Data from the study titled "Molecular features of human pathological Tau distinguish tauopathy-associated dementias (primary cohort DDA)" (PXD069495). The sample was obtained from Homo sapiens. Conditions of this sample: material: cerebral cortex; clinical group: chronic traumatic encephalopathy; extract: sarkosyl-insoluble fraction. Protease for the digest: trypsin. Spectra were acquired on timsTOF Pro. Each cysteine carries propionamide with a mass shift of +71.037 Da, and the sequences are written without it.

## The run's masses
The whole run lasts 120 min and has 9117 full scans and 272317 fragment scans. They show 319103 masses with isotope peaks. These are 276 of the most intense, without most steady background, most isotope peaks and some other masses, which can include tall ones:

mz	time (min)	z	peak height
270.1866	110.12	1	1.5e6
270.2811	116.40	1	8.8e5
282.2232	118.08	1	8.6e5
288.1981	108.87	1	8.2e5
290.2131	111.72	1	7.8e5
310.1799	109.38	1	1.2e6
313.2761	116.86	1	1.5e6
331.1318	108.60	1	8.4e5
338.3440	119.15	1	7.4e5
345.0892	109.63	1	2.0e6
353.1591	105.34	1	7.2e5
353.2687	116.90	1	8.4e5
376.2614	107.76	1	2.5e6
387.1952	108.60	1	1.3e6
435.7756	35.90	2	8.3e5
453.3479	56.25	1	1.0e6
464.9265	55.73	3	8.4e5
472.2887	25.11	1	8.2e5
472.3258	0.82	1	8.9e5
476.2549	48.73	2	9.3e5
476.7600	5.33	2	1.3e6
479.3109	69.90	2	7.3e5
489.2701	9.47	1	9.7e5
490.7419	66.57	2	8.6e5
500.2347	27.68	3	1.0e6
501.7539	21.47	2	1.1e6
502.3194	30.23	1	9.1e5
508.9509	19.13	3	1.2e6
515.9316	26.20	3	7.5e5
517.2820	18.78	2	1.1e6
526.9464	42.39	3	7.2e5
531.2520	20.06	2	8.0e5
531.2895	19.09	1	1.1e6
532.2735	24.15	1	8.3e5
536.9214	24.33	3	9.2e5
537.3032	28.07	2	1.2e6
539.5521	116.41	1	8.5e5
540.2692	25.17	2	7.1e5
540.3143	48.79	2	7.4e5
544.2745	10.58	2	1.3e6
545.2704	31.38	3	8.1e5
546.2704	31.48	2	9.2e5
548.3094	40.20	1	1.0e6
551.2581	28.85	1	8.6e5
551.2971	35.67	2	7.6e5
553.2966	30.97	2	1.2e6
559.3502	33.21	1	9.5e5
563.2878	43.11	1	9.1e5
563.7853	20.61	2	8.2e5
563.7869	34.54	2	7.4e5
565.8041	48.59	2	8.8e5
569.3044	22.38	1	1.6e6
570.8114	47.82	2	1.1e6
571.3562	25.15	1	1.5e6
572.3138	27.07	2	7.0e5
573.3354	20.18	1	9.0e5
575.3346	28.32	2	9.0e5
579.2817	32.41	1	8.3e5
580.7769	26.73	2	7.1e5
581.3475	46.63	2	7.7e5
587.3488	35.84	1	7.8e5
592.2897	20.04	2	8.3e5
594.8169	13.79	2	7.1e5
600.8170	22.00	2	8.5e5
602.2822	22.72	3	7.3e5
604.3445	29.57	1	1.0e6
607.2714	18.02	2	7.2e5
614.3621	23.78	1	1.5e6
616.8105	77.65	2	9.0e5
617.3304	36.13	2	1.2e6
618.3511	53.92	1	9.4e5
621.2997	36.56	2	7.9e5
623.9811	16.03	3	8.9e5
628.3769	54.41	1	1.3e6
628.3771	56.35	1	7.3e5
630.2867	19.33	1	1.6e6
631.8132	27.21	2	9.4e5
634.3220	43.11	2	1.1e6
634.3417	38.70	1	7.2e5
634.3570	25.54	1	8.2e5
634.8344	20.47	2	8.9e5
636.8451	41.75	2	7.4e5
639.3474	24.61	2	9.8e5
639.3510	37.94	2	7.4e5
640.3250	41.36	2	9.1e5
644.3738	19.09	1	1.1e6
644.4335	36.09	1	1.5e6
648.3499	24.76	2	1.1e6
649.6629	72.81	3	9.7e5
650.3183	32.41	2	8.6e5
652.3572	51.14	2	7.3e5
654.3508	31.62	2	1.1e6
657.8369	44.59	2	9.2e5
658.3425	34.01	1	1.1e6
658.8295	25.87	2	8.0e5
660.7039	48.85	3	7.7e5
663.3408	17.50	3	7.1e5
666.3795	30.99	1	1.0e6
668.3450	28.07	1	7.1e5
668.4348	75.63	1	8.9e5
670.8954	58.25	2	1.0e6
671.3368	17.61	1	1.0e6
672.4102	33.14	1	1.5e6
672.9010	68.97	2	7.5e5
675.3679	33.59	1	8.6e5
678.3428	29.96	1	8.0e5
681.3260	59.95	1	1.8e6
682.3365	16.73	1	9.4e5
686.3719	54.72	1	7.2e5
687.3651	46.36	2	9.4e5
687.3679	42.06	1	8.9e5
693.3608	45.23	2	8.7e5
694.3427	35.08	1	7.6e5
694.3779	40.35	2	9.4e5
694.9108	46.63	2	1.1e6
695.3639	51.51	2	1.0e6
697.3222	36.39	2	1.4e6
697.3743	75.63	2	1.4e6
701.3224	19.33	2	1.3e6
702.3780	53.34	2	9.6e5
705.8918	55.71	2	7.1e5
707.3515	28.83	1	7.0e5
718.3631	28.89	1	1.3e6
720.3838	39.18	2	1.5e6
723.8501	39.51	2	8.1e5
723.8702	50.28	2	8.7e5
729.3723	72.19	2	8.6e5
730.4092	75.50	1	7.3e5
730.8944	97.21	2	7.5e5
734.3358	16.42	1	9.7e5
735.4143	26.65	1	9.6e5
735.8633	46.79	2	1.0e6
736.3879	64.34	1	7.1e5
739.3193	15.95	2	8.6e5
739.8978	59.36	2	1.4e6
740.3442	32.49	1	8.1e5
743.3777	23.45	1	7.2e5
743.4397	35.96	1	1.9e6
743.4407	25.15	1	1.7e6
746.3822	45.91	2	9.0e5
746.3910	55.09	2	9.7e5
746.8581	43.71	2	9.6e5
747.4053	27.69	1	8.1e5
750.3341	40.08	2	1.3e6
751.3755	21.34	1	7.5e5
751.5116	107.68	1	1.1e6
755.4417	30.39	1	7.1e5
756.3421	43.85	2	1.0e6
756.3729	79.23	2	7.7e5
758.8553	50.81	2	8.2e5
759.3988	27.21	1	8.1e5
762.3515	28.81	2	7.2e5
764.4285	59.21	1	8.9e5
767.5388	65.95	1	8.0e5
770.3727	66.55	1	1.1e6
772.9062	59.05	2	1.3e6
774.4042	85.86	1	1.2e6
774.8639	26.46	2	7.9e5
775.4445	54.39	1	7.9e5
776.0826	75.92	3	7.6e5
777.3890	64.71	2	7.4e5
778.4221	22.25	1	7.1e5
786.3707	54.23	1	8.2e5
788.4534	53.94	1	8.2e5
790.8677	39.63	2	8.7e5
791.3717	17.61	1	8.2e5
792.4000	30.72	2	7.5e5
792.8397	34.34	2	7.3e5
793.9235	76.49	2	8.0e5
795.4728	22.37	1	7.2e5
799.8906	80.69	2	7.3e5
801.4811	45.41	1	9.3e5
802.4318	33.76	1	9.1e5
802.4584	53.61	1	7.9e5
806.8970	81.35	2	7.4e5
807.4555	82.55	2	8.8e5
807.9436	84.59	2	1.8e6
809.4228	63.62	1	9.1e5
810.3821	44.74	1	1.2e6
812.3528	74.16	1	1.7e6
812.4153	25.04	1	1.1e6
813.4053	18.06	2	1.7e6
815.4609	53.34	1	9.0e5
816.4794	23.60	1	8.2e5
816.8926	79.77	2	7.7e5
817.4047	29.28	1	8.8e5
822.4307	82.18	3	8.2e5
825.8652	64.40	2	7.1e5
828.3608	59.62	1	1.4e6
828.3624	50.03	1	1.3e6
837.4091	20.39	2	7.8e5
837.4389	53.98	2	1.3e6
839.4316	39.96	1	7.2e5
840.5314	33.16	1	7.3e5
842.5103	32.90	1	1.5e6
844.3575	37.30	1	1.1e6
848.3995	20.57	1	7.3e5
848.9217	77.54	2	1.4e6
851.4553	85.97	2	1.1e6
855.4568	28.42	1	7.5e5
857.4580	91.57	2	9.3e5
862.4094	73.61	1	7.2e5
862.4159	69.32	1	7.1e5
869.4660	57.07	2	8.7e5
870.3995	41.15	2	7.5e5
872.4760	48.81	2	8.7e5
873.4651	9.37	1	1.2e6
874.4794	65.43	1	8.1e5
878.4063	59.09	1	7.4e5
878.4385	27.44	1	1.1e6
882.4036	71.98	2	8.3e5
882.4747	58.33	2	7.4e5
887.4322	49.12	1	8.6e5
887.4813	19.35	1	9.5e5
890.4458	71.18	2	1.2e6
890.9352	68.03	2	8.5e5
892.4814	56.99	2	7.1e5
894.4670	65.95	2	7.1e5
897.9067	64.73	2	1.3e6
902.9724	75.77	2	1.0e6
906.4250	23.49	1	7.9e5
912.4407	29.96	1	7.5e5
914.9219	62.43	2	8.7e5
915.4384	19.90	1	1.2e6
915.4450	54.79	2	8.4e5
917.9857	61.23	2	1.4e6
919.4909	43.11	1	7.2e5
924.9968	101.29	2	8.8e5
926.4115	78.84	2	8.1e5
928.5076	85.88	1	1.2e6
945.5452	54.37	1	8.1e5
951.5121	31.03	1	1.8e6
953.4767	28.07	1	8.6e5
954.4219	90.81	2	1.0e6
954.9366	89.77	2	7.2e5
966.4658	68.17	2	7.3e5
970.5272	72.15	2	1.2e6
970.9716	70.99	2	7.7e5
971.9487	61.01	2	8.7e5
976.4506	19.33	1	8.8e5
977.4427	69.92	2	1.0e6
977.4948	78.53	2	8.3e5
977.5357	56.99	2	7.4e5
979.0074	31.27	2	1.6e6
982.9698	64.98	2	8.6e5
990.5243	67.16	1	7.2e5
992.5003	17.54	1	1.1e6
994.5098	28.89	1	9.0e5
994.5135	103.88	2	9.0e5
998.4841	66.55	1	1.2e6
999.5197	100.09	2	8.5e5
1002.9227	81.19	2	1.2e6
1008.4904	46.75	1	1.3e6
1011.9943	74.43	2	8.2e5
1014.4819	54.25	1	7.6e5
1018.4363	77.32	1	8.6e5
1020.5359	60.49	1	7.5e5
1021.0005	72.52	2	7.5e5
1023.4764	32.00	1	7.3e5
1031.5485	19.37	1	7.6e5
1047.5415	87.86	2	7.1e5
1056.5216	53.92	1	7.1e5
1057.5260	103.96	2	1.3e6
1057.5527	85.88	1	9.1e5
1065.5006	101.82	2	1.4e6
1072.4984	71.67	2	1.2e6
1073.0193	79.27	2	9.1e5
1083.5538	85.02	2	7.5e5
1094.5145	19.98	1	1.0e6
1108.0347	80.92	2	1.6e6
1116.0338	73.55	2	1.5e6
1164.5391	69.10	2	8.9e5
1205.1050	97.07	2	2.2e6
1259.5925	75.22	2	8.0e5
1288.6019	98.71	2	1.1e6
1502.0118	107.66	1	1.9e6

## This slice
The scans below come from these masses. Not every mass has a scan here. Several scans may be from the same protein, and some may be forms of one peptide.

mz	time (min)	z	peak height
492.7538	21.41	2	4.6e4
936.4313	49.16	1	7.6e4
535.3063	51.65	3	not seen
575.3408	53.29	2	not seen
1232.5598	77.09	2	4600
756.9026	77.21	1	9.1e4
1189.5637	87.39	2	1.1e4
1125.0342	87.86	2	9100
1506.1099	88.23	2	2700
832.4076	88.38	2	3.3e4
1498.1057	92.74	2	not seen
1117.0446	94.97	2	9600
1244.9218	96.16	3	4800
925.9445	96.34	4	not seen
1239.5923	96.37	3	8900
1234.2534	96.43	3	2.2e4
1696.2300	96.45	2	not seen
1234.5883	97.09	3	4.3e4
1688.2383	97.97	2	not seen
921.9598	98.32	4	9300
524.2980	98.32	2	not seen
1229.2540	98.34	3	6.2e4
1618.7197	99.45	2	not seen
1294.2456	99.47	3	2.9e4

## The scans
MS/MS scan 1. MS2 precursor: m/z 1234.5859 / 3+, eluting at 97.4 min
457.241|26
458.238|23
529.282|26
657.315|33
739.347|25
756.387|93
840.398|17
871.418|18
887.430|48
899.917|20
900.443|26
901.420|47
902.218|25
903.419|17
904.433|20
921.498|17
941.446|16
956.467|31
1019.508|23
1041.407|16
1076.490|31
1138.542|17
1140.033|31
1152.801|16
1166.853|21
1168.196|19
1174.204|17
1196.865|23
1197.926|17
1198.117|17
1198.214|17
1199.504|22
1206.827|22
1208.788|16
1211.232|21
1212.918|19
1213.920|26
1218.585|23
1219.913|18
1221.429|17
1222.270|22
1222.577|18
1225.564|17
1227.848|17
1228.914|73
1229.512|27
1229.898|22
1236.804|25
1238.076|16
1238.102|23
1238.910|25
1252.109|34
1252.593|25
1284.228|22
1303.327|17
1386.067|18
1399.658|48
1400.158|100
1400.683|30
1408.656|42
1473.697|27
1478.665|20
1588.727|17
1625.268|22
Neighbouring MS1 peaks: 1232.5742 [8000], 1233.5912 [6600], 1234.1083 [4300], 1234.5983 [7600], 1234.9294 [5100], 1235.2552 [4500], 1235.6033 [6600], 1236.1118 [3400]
Call: IAGTNAEVM(+15.99)PAQWEFQIGPCEGISMGDHLWVAR with an M+1 precursor, 0.35; or IAGTNAEVM(+15.99)PAQWEFQ(+0.98)IGPCEGISMGDHLWVAR, 0.15; or IAGTNAEVM(+15.99)PAQ(+0.98)WEFQIGPCEGISMGDHLWVAR, 0.05; or anything else, 0.45
From: Glutamine synthetase (GLUL, P15104), if the peptide is right
Explained peaks under the best match: b5 457.241 | b7 657.315 | b8 756.387 | y15^2 871.418 | y16^2 899.917 | b9 903.419 | y17^2 956.467 | precursor-CH4SO^3 1212.918 | y24^2 1399.658 | y24^2 iso1 1400.158

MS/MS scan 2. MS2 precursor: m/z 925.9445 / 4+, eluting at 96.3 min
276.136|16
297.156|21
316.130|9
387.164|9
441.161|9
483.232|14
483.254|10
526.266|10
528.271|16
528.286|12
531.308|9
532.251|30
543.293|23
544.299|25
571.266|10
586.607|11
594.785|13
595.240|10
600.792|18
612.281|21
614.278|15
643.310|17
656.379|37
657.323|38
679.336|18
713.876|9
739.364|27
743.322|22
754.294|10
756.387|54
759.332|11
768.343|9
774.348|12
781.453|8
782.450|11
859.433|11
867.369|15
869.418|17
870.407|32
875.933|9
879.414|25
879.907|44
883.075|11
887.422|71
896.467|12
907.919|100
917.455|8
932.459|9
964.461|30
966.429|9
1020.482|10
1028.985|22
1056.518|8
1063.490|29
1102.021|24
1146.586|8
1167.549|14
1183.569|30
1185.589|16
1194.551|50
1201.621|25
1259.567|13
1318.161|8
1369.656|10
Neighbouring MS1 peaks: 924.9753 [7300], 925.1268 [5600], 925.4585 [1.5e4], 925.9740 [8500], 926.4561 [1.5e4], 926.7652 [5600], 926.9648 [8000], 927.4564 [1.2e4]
Call: IAGTNAEVMPAQWEFQIGPCEGISM(+15.99)GDHLWVAR, 0.90
From: Glutamine synthetase (GLUL, P15104)
Explained peaks: FQ internal 276.136 | PAQ internal 297.156 | WE internal 316.130 | PAQW internal 483.232 | b6 528.271 | y4 531.308 | y15^3 586.607 | PAQWE internal 612.281 | y17^3 643.310 | b7 657.323 | y12^2 679.336 | b8-NH3 739.364 | b8 756.387 | y6 781.453 | a9 859.433 | b9-H2O 869.418 | b9-NH3 870.407 | y15^2 879.414 | y31^4 879.907 | b9 887.422 | y7 896.467 | y16^2 907.919 | y17-CH4SO^2 932.459 | y17^2 964.461 | y19^2 1102.021 | b12 1183.569 | y21^2 1259.567 | b13 1369.656

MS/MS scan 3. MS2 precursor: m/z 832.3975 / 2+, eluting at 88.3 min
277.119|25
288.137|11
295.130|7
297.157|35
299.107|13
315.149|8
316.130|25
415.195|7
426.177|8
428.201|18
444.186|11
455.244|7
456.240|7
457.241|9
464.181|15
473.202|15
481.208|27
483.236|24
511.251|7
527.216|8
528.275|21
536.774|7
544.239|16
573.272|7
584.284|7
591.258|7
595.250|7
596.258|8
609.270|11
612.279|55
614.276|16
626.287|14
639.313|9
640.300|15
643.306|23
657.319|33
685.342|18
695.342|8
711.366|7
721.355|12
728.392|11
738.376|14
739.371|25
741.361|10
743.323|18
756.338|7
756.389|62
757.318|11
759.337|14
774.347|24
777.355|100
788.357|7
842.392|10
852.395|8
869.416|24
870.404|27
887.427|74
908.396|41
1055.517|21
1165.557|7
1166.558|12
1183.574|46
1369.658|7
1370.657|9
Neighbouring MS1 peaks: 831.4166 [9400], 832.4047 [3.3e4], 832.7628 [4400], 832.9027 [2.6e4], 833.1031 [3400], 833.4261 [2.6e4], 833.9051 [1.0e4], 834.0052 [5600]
Against scan 2, this peptide measures about 2036.97 Da lighter. Shared peaks include scan 2's b6, b7, b8, b9, b12 and b13.
Call: IAGTNAEVMPAQWEF, 0.99
From: Glutamine synthetase (GLUL, P15104)
Explained peaks: y2-H2O 277.119 | y2 295.130 | PAQ internal 297.157 | WE internal 316.130 | QWE-H2O internal 426.177 | QWE internal 444.186 | b5 457.241 | y3 481.208 | PAQW internal 483.236 | b6-NH3 511.251 | b6 528.275 | y4-H2O 591.258 | y4 609.270 | PAQWE internal 612.279 | b7-H2O 639.313 | b7-NH3 640.300 | b7 657.319 | a8 728.392 | b8-H2O 738.376 | b8 756.389 | y6 777.355 | b9-H2O 869.416 | b9-NH3 870.404 | b9 887.427 | y7 908.396 | b11 1055.517 | b12-H2O 1165.557 | b12-NH3 1166.558 | b12 1183.574 | b13 1369.658 | b13 iso1 1370.657

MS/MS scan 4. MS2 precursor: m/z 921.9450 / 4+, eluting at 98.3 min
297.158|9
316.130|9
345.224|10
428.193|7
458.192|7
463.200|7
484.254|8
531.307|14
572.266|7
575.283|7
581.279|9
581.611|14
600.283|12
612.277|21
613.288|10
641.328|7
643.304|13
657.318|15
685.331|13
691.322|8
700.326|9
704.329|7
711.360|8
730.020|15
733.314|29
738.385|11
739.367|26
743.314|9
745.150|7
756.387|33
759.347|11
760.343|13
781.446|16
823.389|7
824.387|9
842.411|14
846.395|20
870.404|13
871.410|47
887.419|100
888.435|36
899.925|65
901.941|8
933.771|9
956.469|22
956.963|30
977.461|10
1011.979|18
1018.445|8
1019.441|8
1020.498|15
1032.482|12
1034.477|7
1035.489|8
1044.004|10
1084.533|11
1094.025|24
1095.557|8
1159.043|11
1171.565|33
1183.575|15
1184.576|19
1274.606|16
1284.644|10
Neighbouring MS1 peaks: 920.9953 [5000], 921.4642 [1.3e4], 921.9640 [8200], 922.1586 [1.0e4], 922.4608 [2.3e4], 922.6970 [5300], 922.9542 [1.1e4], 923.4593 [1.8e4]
Compared with scan 2, this peptide measures about 16.00 Da lighter. Recurring here: scan 2's b7, b8, b9, b12, y4 and y6. Moved by the same mass, divided by the ion's charge: that scan's y15^2 to 871.410, y15^3 to 581.279, y16^2 to 899.925, y17^2 to 956.469, y19^2 to 1094.025.
Call: IAGTNAEVMPAQWEFQIGPCEGISMGDHLWVAR, 0.90
From: Glutamine synthetase (GLUL, P15104)
Explained peaks: PAQ internal 297.158 | WE internal 316.130 | y3 345.224 | MPAQ internal 428.193 | WEF internal 463.200 | y4 531.307 | y15^3 581.279 | y15^3 iso1 581.611 | y16^3 600.283 | PAQWE internal 612.277 | b7 657.318 | b8-NH3 739.367 | b8 756.387 | PAQWEF internal 759.347 | y6 781.446 | b9-NH3 870.404 | y15^2 871.410 | b9 887.419 | y16^2 899.925 | y17^2 956.469 | y17^2 iso1 956.963 | y18-NH3^2 1011.979 | y18^2 1020.498 | y9 1084.533 | y19^2 1094.025 | y10 1171.565 | b12 1183.575 | b12 iso1 1184.576 | y11 1284.644

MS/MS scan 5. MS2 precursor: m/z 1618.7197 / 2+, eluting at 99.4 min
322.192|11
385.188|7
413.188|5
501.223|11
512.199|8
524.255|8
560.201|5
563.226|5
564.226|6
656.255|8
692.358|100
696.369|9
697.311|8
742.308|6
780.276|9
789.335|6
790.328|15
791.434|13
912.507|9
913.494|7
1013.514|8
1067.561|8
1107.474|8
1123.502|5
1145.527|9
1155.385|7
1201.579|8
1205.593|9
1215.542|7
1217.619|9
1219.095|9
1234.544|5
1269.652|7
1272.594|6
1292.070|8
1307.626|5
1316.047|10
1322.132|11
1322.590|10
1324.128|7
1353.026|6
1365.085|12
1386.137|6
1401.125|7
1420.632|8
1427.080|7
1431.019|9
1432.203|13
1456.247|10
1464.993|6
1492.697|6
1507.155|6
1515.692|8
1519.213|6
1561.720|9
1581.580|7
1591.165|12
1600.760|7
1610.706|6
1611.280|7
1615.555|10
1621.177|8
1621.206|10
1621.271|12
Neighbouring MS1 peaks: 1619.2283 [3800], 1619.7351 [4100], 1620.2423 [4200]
Call: PEWNFDGSSTLQSEGSNSDMYLVPAAMFR, 0.90
From: Glutamine synthetase (GLUL, P15104)
Explained peaks: y2 322.192 | a3 385.188 | b3 413.188 | y4 524.255 | WNFD internal 563.226 | y6 692.358 | b6 789.335 | y7 791.434 | y9 1067.561 | y23-H2O^2 1215.542 | b11 1234.544 | y28-NH3^2 1561.720

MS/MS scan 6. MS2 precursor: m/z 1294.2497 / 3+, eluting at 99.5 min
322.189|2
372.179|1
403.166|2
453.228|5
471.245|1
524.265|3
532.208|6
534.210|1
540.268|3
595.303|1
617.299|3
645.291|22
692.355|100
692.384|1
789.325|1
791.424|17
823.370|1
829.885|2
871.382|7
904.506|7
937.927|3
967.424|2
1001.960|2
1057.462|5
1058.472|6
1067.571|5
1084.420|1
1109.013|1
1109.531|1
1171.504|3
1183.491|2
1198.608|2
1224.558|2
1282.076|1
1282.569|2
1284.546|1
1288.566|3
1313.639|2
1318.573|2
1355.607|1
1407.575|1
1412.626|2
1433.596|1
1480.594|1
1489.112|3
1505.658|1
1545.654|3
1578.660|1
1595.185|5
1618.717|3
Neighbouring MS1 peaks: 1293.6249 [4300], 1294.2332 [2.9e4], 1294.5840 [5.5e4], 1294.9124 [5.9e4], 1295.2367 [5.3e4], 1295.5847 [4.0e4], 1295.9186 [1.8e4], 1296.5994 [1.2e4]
Compared with scan 5, the neutral mass is about 644.30 Da heavier. The peaks in common include that scan's y2, y4, y6, y7 and y9.
Call: CVEELPEWNFDGSSTLQSEGSNSDMYLVPAAMFR, 0.99
From: Glutamine synthetase (GLUL, P15104)
Explained peaks: y2 322.189 | EEL internal 372.179 | b3 403.166 | y3 453.228 | VEEL internal 471.245 | y4 524.265 | b4 532.208 | y5 595.303 | a5 617.299 | b5 645.291 | y6 692.355 | PEWNFD internal 789.325 | y7 791.424 | y15^2 829.885 | b7 871.382 | y8 904.506 | y17^2 937.927 | y18^2 1001.960 | b8 1057.462 | b8 iso1 1058.472 | y9 1067.571 | y20^2 1109.013 | b9 1171.504 | y10 1198.608 | y23^2 1224.558 | y24^2 1282.076 | y24^2 iso1 1282.569 | precursor-NH3^3 1288.566 | y11 1313.639 | b10 1318.573 | y25^2 1355.607 | y26^2 1412.626 | b11 1433.596 | y27^2 1505.658 | y29^2 1618.717

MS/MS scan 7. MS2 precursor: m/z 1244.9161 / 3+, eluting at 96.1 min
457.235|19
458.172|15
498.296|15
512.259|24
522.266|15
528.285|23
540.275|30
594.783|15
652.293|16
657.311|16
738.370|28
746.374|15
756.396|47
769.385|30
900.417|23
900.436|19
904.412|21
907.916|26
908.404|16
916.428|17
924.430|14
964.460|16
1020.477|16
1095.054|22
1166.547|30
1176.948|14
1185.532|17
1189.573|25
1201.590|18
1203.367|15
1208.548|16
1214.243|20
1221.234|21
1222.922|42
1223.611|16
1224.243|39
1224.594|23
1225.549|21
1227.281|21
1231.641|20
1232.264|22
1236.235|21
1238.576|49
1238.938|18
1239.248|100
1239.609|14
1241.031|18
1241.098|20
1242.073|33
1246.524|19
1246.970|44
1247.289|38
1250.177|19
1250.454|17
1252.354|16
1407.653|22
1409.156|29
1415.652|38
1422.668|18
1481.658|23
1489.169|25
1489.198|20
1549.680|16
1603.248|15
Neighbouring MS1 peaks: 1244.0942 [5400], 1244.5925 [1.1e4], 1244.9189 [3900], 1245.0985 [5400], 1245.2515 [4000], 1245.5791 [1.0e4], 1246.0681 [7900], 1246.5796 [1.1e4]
Call: IAGTNAEVM(+31.99)PAQWEFQIGPCEGISM(+15.99)GDHLWVAR, 0.25; or IAGTNAEVMPAQW(+31.99)EFQIGPCEGISM(+15.99)GDHLWVAR, 0.10; or anything else, 0.65
Positional isomers that this scan does not fully resolve.
From: Glutamine synthetase (GLUL, P15104), if the peptide is right
Explained peaks under the best match: b5 457.235 | GPCE internal 458.172 | b6 528.285 | b7 657.311 | b8-H2O 738.370 | b8 756.396 | y16^2 907.916 | y17^2 964.460 | y20^2 1166.547 | precursor-NH3^3 1239.248 | y24^2 1407.653 | y25^2 1489.169 | y27^2 1603.248

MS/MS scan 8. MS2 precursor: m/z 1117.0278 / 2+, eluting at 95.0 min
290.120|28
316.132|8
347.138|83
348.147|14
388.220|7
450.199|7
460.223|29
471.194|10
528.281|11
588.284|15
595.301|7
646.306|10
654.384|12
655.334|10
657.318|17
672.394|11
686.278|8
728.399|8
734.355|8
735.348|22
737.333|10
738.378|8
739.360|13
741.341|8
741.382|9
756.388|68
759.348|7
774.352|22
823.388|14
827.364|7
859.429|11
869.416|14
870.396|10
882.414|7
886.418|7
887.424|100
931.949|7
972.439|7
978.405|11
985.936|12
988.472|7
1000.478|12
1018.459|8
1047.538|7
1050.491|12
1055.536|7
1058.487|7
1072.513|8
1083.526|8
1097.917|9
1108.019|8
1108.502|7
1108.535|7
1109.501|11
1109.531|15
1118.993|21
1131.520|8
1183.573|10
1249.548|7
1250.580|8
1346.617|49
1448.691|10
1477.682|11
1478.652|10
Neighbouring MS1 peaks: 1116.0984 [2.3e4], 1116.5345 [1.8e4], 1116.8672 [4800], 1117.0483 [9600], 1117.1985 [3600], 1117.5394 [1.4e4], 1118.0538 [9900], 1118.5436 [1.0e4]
Relative to scan 3, the neutral mass is about 569.26 Da heavier. Shared peaks include scan 3's b6, b7, b8, b9, b11 and b12. Moved by the same mass: scan 3's y3 to 1050.491 (y8 here), y6 to 1346.617 (y11 here), y7 to 1477.682 (y12 here).
Call: IAGTNAEVMPAQWEFQIGPC, 0.99
From: Glutamine synthetase (GLUL, P15104)
Explained peaks: y2 290.120 | WE internal 316.132 | y3 347.138 | y4 460.223 | b6 528.281 | y5 588.284 | b7 657.318 | y6 735.348 | b8-H2O 738.378 | b8-NH3 739.360 | b8 756.388 | PAQWEF internal 759.348 | a9 859.429 | b9-H2O 869.416 | b9-NH3 870.396 | b9 887.424 | y8 1050.491 | b11 1055.536 | precursor-H2O^2 1108.019 | precursor-NH3^2 1108.502 | b12 1183.573 | y10 1249.548 | y11 1346.617 | y12 1477.682

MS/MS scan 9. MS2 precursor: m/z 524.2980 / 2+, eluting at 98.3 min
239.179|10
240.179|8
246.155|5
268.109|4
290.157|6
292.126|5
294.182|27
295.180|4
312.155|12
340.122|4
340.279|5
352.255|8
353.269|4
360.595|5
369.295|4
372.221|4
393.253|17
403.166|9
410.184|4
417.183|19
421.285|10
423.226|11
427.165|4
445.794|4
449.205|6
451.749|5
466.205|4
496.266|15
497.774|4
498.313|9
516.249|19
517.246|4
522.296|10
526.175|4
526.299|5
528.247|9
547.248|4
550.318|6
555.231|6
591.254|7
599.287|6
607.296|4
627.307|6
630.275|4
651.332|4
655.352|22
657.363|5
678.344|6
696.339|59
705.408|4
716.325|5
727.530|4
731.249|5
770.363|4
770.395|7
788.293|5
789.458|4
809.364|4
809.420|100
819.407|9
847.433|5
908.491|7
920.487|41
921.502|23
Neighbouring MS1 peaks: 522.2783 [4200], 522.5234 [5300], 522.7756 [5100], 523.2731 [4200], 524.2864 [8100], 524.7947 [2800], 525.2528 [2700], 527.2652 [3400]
Call: (+26.02)-LVLCEVFK, 0.90
From: Glutamine synthetase (GLUL, P15104)
Explained peaks: b2 239.179 | y2 294.182 | b3 352.255 | y3 393.253 | CEV internal 403.166 | LCE internal 417.183 | a4 498.313 | VLCE internal 516.249 | y4 522.296 | b4 526.299 | b5 655.352 | y5 696.339 | y6 809.420 | y7 908.491

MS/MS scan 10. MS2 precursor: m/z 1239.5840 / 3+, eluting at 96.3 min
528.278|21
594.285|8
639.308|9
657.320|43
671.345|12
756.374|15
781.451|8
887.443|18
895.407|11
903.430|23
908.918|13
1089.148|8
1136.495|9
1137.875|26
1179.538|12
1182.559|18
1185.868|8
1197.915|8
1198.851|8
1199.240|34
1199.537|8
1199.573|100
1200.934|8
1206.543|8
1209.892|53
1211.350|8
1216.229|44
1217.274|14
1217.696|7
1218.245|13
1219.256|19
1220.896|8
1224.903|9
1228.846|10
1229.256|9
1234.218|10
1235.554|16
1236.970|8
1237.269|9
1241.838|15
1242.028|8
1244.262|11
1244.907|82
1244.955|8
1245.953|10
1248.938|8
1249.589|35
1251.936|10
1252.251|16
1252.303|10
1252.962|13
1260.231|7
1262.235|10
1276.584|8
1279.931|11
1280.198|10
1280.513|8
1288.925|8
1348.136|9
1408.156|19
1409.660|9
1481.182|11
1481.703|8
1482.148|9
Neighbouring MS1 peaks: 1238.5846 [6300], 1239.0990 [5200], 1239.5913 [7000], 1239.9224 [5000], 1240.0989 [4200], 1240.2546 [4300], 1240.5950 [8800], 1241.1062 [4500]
Relative to scan 2, the neutral mass is about 15.98 Da heavier. Recurring here: that scan's b6, b7 and y6. Shifted by that mass: scan 2's b12 to 1199.573.
Call: IAGTNAEVM(+15.99)PAQWEFQIGPCEGISM(+15.99)GDHLWVAR, 0.60; or anything else, 0.40
From: Glutamine synthetase (GLUL, P15104), if the peptide is right
Explained peaks: b6 528.278 | y10^2 594.285 | b7-H2O 639.308 | b7 657.320 | y6 781.451 | b9 903.430 | b12-NH3 1182.559 | b12 1199.573 | precursor-CH4SO^3 1218.245 | y25^2 1481.182

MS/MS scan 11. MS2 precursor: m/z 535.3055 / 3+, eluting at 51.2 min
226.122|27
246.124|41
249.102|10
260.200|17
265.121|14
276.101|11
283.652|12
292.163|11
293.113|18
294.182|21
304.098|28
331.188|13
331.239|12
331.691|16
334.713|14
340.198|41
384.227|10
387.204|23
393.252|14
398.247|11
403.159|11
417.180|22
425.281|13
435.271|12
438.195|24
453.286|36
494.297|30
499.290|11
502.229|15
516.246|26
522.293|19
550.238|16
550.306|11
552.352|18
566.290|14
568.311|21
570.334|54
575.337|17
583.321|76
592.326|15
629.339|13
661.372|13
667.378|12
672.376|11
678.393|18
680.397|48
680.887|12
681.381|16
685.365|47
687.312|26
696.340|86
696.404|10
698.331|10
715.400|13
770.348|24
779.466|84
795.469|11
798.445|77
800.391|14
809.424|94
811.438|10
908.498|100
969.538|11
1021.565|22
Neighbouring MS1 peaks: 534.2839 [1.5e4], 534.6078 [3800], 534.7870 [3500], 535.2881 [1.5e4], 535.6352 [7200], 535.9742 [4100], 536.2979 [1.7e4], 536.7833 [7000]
Compared with scan 9, this peptide measures about 556.31 Da heavier. Recurring here: scan 9's y2, y3, y4, y5, y6 and y7.
Call: KDPNKLVLCEVFK, 0.99
From: Glutamine synthetase (GLUL, P15104)
Explained peaks: b2-H2O 226.122 | CE-CO internal 276.101 | b5-NH3^2 283.652 | b5^2 292.163 | y2 294.182 | CE internal 304.098 | b6-NH3^2 340.198 | VLC internal 387.204 | y3 393.252 | b7^2 398.247 | LCE internal 417.180 | b4-NH3 438.195 | PNKL internal 453.286 | VLCE internal 516.246 | y4 522.293 | PNKLV internal 552.352 | b5-NH3 566.290 | y9^2 575.337 | b5 583.321 | y11-NH3^2 672.376 | b6-H2O 678.393 | y11^2 680.887 | y5 696.340 | b6 696.404 | b7 795.469 | y6 809.424 | y7 908.498 | y8 1021.565

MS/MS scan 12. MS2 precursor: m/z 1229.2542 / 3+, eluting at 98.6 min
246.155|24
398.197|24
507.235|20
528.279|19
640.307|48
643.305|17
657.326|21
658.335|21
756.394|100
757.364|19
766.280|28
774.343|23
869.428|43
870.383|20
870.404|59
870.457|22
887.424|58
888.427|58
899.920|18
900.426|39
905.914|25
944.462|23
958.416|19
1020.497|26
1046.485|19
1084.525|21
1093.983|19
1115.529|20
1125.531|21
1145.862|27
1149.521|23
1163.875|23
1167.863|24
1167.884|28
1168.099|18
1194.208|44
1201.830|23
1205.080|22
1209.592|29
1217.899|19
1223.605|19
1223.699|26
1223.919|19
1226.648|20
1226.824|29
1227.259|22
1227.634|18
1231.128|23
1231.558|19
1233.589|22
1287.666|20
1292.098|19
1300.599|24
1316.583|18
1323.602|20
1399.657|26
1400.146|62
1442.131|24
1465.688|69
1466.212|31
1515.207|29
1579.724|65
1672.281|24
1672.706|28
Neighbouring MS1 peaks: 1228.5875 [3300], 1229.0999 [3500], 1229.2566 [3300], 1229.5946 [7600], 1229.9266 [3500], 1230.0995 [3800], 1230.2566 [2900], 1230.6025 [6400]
Against scan 4, this peptide measures about 0.99 Da heavier. Shared peaks include scan 4's b7, b8, b9, y9, y16^2 and y18^2.
Call: IAGTNAEVMPAQ(+0.98)WEFQIGPCEGISMGDHLWVAR, 0.60; or IAGTNAEVMPAQWEFQ(+0.98)IGPCEGISMGDHLWVAR, 0.20; or anything else, 0.20
Positional isomers that this scan does not fully resolve.
From: Glutamine synthetase (GLUL, P15104), if the peptide is right
Explained peaks under the best match: y2 246.155 | b6 528.279 | b7 657.326 | b8 756.394 | b9-H2O 869.428 | b9-NH3 870.404 | b9 887.424 | b9 iso1 888.427 | y16^2 899.920 | y18^2 1020.497 | y9 1084.525 | y20-H2O^2 1149.521 | y24^2 1400.146 | y25^2 1465.688 | y26^2 1515.207 | y27^2 1579.724 | y29^2 1672.281

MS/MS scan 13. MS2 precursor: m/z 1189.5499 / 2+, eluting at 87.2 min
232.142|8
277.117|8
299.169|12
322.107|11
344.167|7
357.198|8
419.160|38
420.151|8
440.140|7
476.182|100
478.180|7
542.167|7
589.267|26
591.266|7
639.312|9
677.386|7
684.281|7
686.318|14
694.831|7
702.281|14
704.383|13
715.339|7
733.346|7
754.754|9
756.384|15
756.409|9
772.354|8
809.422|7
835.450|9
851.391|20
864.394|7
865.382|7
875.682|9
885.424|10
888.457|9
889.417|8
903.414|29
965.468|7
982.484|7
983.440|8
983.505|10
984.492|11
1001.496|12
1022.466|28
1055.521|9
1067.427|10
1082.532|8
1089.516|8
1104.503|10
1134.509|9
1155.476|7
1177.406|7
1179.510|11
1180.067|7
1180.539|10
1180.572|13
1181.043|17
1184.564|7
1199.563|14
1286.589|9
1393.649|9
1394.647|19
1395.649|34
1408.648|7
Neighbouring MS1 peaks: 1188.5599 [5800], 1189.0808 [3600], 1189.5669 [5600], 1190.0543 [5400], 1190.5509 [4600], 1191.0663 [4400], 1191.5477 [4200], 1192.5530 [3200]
Call: IAGTNAEVM(+15.99)PAQWEFQIGPCE, 0.90
From: Glutamine synthetase (GLUL, P15104)
Explained peaks: y2 322.107 | VM(+15.99)P internal 344.167 | y3 419.160 | y4 476.182 | y5 589.267 | b7-H2O 639.312 | b8 756.384 | y7 864.394 | b9-H2O 885.424 | b9 903.414 | b10-H2O 982.484 | b10-NH3 983.440 | y9 1179.510 | precursor-H2O^2 1180.539 | precursor-NH3^2 1181.043 | b12 1199.563

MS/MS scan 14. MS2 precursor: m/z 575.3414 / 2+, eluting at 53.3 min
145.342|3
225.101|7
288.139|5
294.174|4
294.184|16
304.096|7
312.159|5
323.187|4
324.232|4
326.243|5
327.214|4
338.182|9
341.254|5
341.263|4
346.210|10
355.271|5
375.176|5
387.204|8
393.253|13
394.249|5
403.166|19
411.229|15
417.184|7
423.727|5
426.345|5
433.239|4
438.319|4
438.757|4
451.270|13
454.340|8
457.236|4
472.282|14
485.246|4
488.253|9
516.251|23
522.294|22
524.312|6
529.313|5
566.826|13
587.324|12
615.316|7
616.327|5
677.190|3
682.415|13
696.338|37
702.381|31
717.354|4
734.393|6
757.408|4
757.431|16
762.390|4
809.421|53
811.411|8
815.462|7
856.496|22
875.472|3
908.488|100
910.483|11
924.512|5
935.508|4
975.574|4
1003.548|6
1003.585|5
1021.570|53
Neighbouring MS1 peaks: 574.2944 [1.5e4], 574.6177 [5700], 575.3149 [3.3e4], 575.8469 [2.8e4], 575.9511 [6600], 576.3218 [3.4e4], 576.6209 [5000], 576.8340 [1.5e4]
Against scan 11, the neutral mass is about 454.23 Da lighter. The peaks in common include that scan's y2, y3, y4, y5, y6, y7 and y8.
Call: KLVLCEVFK, 0.99
From: Glutamine synthetase (GLUL, P15104)
Explained peaks: LC internal 288.139 | y2 294.184 | CE internal 304.096 | b3-NH3 324.232 | LVL internal 326.243 | b3 341.254 | VLC internal 387.204 | y3 393.253 | CEV internal 403.166 | a4 426.345 | b4 454.340 | VLCE internal 516.251 | y4 522.294 | precursor-NH3^2 566.826 | y5 696.338 | b6 757.431 | y6 809.421 | b7 856.496 | y7 908.488 | a8 975.574 | b8 1003.548 | y8 1021.570

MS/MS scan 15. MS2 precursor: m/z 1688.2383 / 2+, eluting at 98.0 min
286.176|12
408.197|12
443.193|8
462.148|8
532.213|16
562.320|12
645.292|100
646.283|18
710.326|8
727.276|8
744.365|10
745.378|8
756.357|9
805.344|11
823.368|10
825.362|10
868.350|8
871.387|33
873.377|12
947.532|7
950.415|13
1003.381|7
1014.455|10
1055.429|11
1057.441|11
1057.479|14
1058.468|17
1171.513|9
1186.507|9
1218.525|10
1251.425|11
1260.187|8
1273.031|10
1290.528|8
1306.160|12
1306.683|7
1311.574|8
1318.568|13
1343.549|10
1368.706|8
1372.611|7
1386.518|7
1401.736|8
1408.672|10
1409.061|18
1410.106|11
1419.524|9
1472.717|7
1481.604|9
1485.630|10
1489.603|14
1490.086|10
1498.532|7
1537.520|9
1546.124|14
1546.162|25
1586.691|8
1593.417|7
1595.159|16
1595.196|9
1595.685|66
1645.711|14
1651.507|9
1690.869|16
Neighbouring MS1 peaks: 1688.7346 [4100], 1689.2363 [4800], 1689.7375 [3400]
Compared with scan 6, the neutral mass is about 505.27 Da lighter. Shared peaks include scan 6's b4, b5, b7, b8, b9 and b10.
Call: CVEELPEWNFDGSSTLQSEGSNSDMYLVPA, 0.90
From: Glutamine synthetase (GLUL, P15104)
Explained peaks: y3 286.176 | MYL internal 408.197 | b4 532.213 | y5 562.320 | b5 645.292 | b7 871.387 | b8 1057.479 | b9 1171.513 | b10 1318.568

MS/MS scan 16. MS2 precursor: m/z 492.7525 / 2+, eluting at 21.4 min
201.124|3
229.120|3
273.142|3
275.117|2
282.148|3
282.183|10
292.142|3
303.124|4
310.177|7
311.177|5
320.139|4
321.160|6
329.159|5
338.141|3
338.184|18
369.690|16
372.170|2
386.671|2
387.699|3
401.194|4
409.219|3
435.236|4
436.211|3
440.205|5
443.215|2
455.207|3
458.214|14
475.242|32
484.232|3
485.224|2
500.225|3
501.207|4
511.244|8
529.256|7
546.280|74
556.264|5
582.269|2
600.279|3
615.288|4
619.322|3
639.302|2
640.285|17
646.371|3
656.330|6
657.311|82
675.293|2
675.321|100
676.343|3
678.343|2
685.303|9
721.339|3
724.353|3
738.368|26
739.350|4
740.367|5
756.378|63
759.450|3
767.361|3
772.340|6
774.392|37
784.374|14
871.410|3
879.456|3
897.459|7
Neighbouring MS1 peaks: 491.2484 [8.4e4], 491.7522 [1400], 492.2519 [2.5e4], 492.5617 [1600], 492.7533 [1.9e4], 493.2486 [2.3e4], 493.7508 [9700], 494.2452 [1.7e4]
Call: DIVE(-18.01)AHYR, 0.90
From: Glutamine synthetase (GLUL, P15104)
Explained peaks: a2 201.124 | b2 229.120 | b3-H2O 310.177 | y2-NH3 321.160 | y5^2 329.159 | y2 338.184 | y6-H2O^2 369.690 | AHY internal 372.170 | y7^2 435.236 | y3-NH3 458.214 | y3 475.242 | precursor-NH3^2 484.232 | y4-NH3 529.256 | y4 546.280 | y5-H2O 639.302 | y5-NH3 640.285 | y5 657.311 | y6-H2O 738.368 | y6-NH3 739.350 | y6 756.378

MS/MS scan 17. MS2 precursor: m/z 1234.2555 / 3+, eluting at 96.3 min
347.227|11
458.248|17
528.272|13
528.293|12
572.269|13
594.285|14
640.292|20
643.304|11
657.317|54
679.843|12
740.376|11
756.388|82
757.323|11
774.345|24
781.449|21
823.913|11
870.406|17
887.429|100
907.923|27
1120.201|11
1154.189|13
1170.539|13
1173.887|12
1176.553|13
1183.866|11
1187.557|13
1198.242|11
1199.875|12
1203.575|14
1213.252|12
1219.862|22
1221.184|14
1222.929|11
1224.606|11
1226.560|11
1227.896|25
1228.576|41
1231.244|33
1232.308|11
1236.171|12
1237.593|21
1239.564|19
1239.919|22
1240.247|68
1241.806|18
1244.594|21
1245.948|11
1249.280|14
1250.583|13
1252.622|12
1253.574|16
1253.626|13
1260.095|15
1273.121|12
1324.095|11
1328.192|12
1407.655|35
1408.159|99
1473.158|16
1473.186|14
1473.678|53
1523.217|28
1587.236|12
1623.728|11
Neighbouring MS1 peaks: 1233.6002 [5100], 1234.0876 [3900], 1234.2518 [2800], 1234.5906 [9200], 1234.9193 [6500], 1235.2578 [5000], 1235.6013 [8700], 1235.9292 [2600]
Same neutral mass as scan 2, in a different charge state and at about the same time. Shared peaks include that scan's b6, b7, b8, b9, y6 and y16^2.
Call: IAGTNAEVMPAQWEFQIGPCEGISM(+15.99)GDHLWVAR, 0.60; or anything else, 0.40
From: Glutamine synthetase (GLUL, P15104), if the peptide is right
Explained peaks: b6 528.272 | y10^2 594.285 | b7-NH3 640.292 | b7 657.317 | b8 756.388 | y6 781.449 | b9-NH3 870.406 | b9 887.429 | y16^2 907.923 | y10-NH3 1170.539 | y10 1187.557 | precursor-NH3^3 1228.576 | y21-H2O^2 1250.583 | y24^2 1407.655 | y24^2 iso1 1408.159 | y25^2 1473.186 | y27^2 1587.236

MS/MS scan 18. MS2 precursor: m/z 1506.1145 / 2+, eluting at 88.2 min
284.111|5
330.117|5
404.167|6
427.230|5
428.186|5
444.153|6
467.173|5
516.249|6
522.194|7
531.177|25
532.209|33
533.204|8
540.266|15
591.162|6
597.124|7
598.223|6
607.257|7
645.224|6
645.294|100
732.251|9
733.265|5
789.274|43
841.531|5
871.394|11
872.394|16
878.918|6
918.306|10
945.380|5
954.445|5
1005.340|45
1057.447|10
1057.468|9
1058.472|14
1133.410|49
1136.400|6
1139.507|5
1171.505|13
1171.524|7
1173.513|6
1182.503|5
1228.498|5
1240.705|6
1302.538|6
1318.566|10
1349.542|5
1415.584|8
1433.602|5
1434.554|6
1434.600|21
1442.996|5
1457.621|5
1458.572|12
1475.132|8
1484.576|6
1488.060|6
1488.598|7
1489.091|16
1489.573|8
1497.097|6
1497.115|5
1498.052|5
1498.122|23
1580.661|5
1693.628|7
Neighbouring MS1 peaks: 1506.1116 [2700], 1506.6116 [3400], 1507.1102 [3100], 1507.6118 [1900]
Relative to scan 15, this peptide measures about 364.25 Da lighter. The peaks in common include scan 15's b4, b5, b7, b8, b9 and b10.
Call: CVEELPEWNFDGSSTLQSEGSNSDM(+15.99)Y, 0.99
From: Glutamine synthetase (GLUL, P15104)
Explained peaks: y4 531.177 | b4 532.209 | y5 645.224 | b5 645.294 | y6 732.251 | y7 789.274 | b7 871.394 | y8 918.306 | y9 1005.340 | b8 1057.468 | y10 1133.410 | b9 1171.505 | y11-H2O 1228.498 | b10 1318.566 | b11-H2O 1415.584 | b11 1433.602 | y13 1434.554 | precursor-H2O^2 1497.115 | y16 1693.628

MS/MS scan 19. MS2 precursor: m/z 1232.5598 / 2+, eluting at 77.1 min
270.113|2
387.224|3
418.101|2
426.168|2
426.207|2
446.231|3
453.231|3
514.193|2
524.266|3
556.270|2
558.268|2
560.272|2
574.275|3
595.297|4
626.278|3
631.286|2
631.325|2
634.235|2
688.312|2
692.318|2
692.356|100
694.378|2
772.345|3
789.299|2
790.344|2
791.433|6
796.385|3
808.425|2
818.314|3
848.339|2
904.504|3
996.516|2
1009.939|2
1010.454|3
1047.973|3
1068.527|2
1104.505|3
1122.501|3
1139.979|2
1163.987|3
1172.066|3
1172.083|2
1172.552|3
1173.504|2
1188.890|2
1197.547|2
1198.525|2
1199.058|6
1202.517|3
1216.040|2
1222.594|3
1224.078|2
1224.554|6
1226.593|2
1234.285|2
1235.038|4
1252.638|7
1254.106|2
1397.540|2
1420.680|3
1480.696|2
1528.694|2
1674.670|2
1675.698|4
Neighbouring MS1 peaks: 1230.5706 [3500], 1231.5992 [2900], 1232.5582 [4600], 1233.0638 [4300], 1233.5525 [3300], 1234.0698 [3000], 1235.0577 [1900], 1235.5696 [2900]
Relative to scan 5, this peptide measures about 772.32 Da lighter. Shared peaks include scan 5's y4, y6 and y7.
Call: GSSTLQSEGSNSDM(+15.99)YLVPAAMFR, 0.90
From: Glutamine synthetase (GLUL, P15104)
Explained peaks: b5 446.231 | y3 453.231 | y4 524.266 | b6-H2O 556.270 | b6 574.275 | y5 595.297 | y6 692.356 | b8-H2O 772.345 | b8 790.344 | y7 791.433 | y8 904.504 | y18^2 1009.939 | b14 1397.540

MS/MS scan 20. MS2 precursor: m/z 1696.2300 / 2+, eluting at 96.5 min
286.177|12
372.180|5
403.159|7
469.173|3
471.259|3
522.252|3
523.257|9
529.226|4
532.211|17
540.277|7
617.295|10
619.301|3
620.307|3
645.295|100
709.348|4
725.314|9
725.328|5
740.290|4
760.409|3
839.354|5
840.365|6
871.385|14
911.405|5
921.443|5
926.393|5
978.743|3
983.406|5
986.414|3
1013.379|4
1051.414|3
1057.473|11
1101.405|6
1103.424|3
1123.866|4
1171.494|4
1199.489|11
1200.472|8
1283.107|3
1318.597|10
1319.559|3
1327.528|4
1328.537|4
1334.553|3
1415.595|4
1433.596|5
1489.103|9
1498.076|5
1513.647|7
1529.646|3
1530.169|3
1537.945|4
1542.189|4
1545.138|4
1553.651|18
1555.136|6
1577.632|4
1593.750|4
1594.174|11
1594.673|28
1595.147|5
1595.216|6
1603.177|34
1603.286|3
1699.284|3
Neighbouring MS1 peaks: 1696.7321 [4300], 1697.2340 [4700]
Relative to scan 15, this peptide measures about 15.98 Da heavier. Recurring here: that scan's b4, b5, b7, b8, b9, b10 and y3.
Call: CVEELPEWNFDGSSTLQSEGSNSDM(+15.99)YLVPA, 0.90
From: Glutamine synthetase (GLUL, P15104)
Explained peaks: y3 286.177 | b3 403.159 | M(+15.99)YLV internal 523.257 | b4 532.211 | a5 617.295 | b5 645.295 | y6 709.348 | b7 871.385 | y8 911.405 | b8 1057.473 | b9 1171.494 | b10 1318.597 | b11-H2O 1415.595 | b11 1433.596 | y14 1513.647 | b13 1577.632

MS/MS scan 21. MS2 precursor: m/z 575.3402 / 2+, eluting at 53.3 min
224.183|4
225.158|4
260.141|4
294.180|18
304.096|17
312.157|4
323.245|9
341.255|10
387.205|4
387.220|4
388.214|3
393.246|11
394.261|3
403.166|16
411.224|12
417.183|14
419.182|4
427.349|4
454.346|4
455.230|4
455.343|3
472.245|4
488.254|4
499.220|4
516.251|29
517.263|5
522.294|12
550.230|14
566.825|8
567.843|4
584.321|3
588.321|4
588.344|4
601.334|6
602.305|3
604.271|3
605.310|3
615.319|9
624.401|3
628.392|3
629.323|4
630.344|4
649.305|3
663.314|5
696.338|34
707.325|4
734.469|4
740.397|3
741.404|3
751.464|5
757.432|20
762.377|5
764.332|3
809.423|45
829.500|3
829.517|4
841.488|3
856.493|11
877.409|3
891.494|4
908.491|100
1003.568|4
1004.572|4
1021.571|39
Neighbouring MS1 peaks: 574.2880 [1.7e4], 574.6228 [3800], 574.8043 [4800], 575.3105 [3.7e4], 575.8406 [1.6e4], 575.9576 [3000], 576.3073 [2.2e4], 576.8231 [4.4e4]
Same precursor as scan 14 and at about the same time. The peaks in common include that scan's b8, y2, y3, y4, y5, y6, y7 and y8.
Call: KLVLCEVFK, 0.99
From: Glutamine synthetase (GLUL, P15104)
Explained peaks: b2-NH3 225.158 | y2 294.180 | CE internal 304.096 | b3-H2O 323.245 | b3 341.255 | VLC internal 387.205 | y3 393.246 | CEV internal 403.166 | LCE internal 417.183 | b4 454.346 | VLCE internal 516.251 | y4 522.294 | CEVF internal 550.230 | precursor-NH3^2 566.825 | b5 628.392 | y5 696.338 | b6-NH3 740.397 | b6 757.432 | y6 809.423 | b7 856.493 | y7 908.491 | b8 1003.568 | b8 iso1 1004.572 | y8 1021.571

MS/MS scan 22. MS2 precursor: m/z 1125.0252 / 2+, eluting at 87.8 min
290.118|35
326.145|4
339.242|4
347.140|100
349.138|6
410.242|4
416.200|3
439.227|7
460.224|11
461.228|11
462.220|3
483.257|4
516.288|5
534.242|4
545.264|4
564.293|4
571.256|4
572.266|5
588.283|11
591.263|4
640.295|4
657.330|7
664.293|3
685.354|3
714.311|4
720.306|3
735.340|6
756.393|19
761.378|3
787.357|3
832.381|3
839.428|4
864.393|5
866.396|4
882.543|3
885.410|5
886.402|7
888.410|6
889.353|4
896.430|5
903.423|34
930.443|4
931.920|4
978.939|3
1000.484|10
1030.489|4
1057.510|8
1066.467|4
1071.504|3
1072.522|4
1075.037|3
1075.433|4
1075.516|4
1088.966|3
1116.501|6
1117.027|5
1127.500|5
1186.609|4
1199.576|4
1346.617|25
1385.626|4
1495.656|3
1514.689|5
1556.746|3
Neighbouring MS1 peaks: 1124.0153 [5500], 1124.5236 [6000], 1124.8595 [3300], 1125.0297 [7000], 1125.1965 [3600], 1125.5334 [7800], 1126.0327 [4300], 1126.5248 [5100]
Against scan 8, the neutral mass is about 15.99 Da heavier. Shared peaks include that scan's b7, b8, y2, y3, y4, y5, y6 and y11. Shifted by that mass: that scan's b9 to 903.423, b12 to 1199.576.
Call: IAGTNAEVM(+15.99)PAQWEFQIGPC, 0.99
From: Glutamine synthetase (GLUL, P15104)
Explained peaks: y2 290.118 | y3 347.140 | b5-H2O 439.227 | y4 460.224 | y5-NH3 571.256 | y5 588.283 | QWEF internal 591.263 | b7-NH3 640.295 | b7 657.330 | y6 735.340 | b8 756.393 | b9-CH4SO 839.428 | y7 864.393 | b9-H2O 885.410 | b9-NH3 886.402 | b9 903.423 | b10 1000.484 | b11 1071.504 | precursor-NH3^2 1116.501 | b12 1199.576 | y11 1346.617 | b13 1385.626 | b14 1514.689

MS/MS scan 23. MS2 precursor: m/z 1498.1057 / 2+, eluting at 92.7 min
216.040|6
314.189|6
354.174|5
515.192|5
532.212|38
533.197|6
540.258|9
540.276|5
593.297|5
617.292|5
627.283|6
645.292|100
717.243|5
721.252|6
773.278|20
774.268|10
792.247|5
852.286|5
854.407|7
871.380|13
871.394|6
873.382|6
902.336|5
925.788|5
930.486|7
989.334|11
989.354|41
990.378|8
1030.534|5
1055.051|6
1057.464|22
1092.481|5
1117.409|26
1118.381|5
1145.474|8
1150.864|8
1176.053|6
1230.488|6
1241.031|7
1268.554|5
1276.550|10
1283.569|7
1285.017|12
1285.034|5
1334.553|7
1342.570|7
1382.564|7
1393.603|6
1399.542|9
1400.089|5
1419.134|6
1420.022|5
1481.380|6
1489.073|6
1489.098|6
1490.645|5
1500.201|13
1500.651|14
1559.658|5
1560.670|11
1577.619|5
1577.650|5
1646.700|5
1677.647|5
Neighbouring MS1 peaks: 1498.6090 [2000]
Against scan 18, the neutral mass is about 16.02 Da lighter. Shared peaks include that scan's b4, b5, b7 and b8. Shifted by that mass: that scan's y10 to 1117.409, y16 to 1677.647.
Call: CVEELPEWNFDGSSTLQSEGSNSDMY, 0.90
From: Glutamine synthetase (GLUL, P15104)
Explained peaks: b4 532.212 | a5 617.292 | b5-H2O 627.283 | b5 645.292 | y7 773.278 | b7 871.380 | y8 902.336 | y9 989.354 | b8 1057.464 | y10 1117.409 | y11 1230.488 | precursor-H2O^2 1489.098 | b12 1490.645 | b13-H2O 1559.658 | b13 1577.650 | b14-H2O 1646.700 | y16 1677.647

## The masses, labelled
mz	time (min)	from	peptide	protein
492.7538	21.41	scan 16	DIVE(-18.01)AHYR	GLUL
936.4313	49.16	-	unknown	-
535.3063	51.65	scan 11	KDPNKLVLCEVFK	GLUL
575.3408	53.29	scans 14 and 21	KLVLCEVFK	GLUL
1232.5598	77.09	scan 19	GSSTLQSEGSNSDM(+15.99)YLVPAAMFR	GLUL
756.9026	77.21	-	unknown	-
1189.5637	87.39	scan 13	IAGTNAEVM(+15.99)PAQWEFQIGPCE	GLUL
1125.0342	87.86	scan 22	IAGTNAEVM(+15.99)PAQWEFQIGPC	GLUL
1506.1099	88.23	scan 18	CVEELPEWNFDGSSTLQSEGSNSDM(+15.99)Y	GLUL
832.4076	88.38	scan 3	IAGTNAEVMPAQWEF	GLUL
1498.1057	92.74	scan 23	CVEELPEWNFDGSSTLQSEGSNSDMY	GLUL
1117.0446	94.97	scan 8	IAGTNAEVMPAQWEFQIGPC	GLUL
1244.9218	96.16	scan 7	IAGTNAEVM(+31.99)PAQWEFQIGPCEGISM(+15.99)GDHLWVAR (only a guess)	GLUL, if the peptide is right
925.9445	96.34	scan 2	IAGTNAEVMPAQWEFQIGPCEGISM(+15.99)GDHLWVAR	GLUL
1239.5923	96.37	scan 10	IAGTNAEVM(+15.99)PAQWEFQIGPCEGISM(+15.99)GDHLWVAR (uncertain)	GLUL, if the peptide is right
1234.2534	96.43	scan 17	IAGTNAEVMPAQWEFQIGPCEGISM(+15.99)GDHLWVAR (uncertain)	GLUL, if the peptide is right
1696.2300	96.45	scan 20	CVEELPEWNFDGSSTLQSEGSNSDM(+15.99)YLVPA	GLUL
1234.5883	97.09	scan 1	IAGTNAEVM(+15.99)PAQWEFQIGPCEGISMGDHLWVAR with an M+1 precursor (only a guess)	GLUL, if the peptide is right
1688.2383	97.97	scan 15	CVEELPEWNFDGSSTLQSEGSNSDMYLVPA	GLUL
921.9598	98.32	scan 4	IAGTNAEVMPAQWEFQIGPCEGISMGDHLWVAR	GLUL
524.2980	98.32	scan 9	(+26.02)-LVLCEVFK	GLUL
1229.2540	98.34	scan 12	IAGTNAEVMPAQ(+0.98)WEFQIGPCEGISMGDHLWVAR (uncertain)	GLUL, if the peptide is right
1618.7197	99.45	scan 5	PEWNFDGSSTLQSEGSNSDMYLVPAAMFR	GLUL
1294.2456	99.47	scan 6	CVEELPEWNFDGSSTLQSEGSNSDMYLVPAAMFR	GLUL

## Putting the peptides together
- Scans 2, 3, 4, 5, 6, 8, 9, 11, 13, 14, 15, 16, 18, 19, 20, 21, 22 and 23: 13 peptides of Glutamine synthetase (GLUL, P15104). These scans cover residues 53-86, 91-103, 174-181 and 190-222 of its 373 residues. Scans 1, 7, 10, 12 and 17 may belong here too.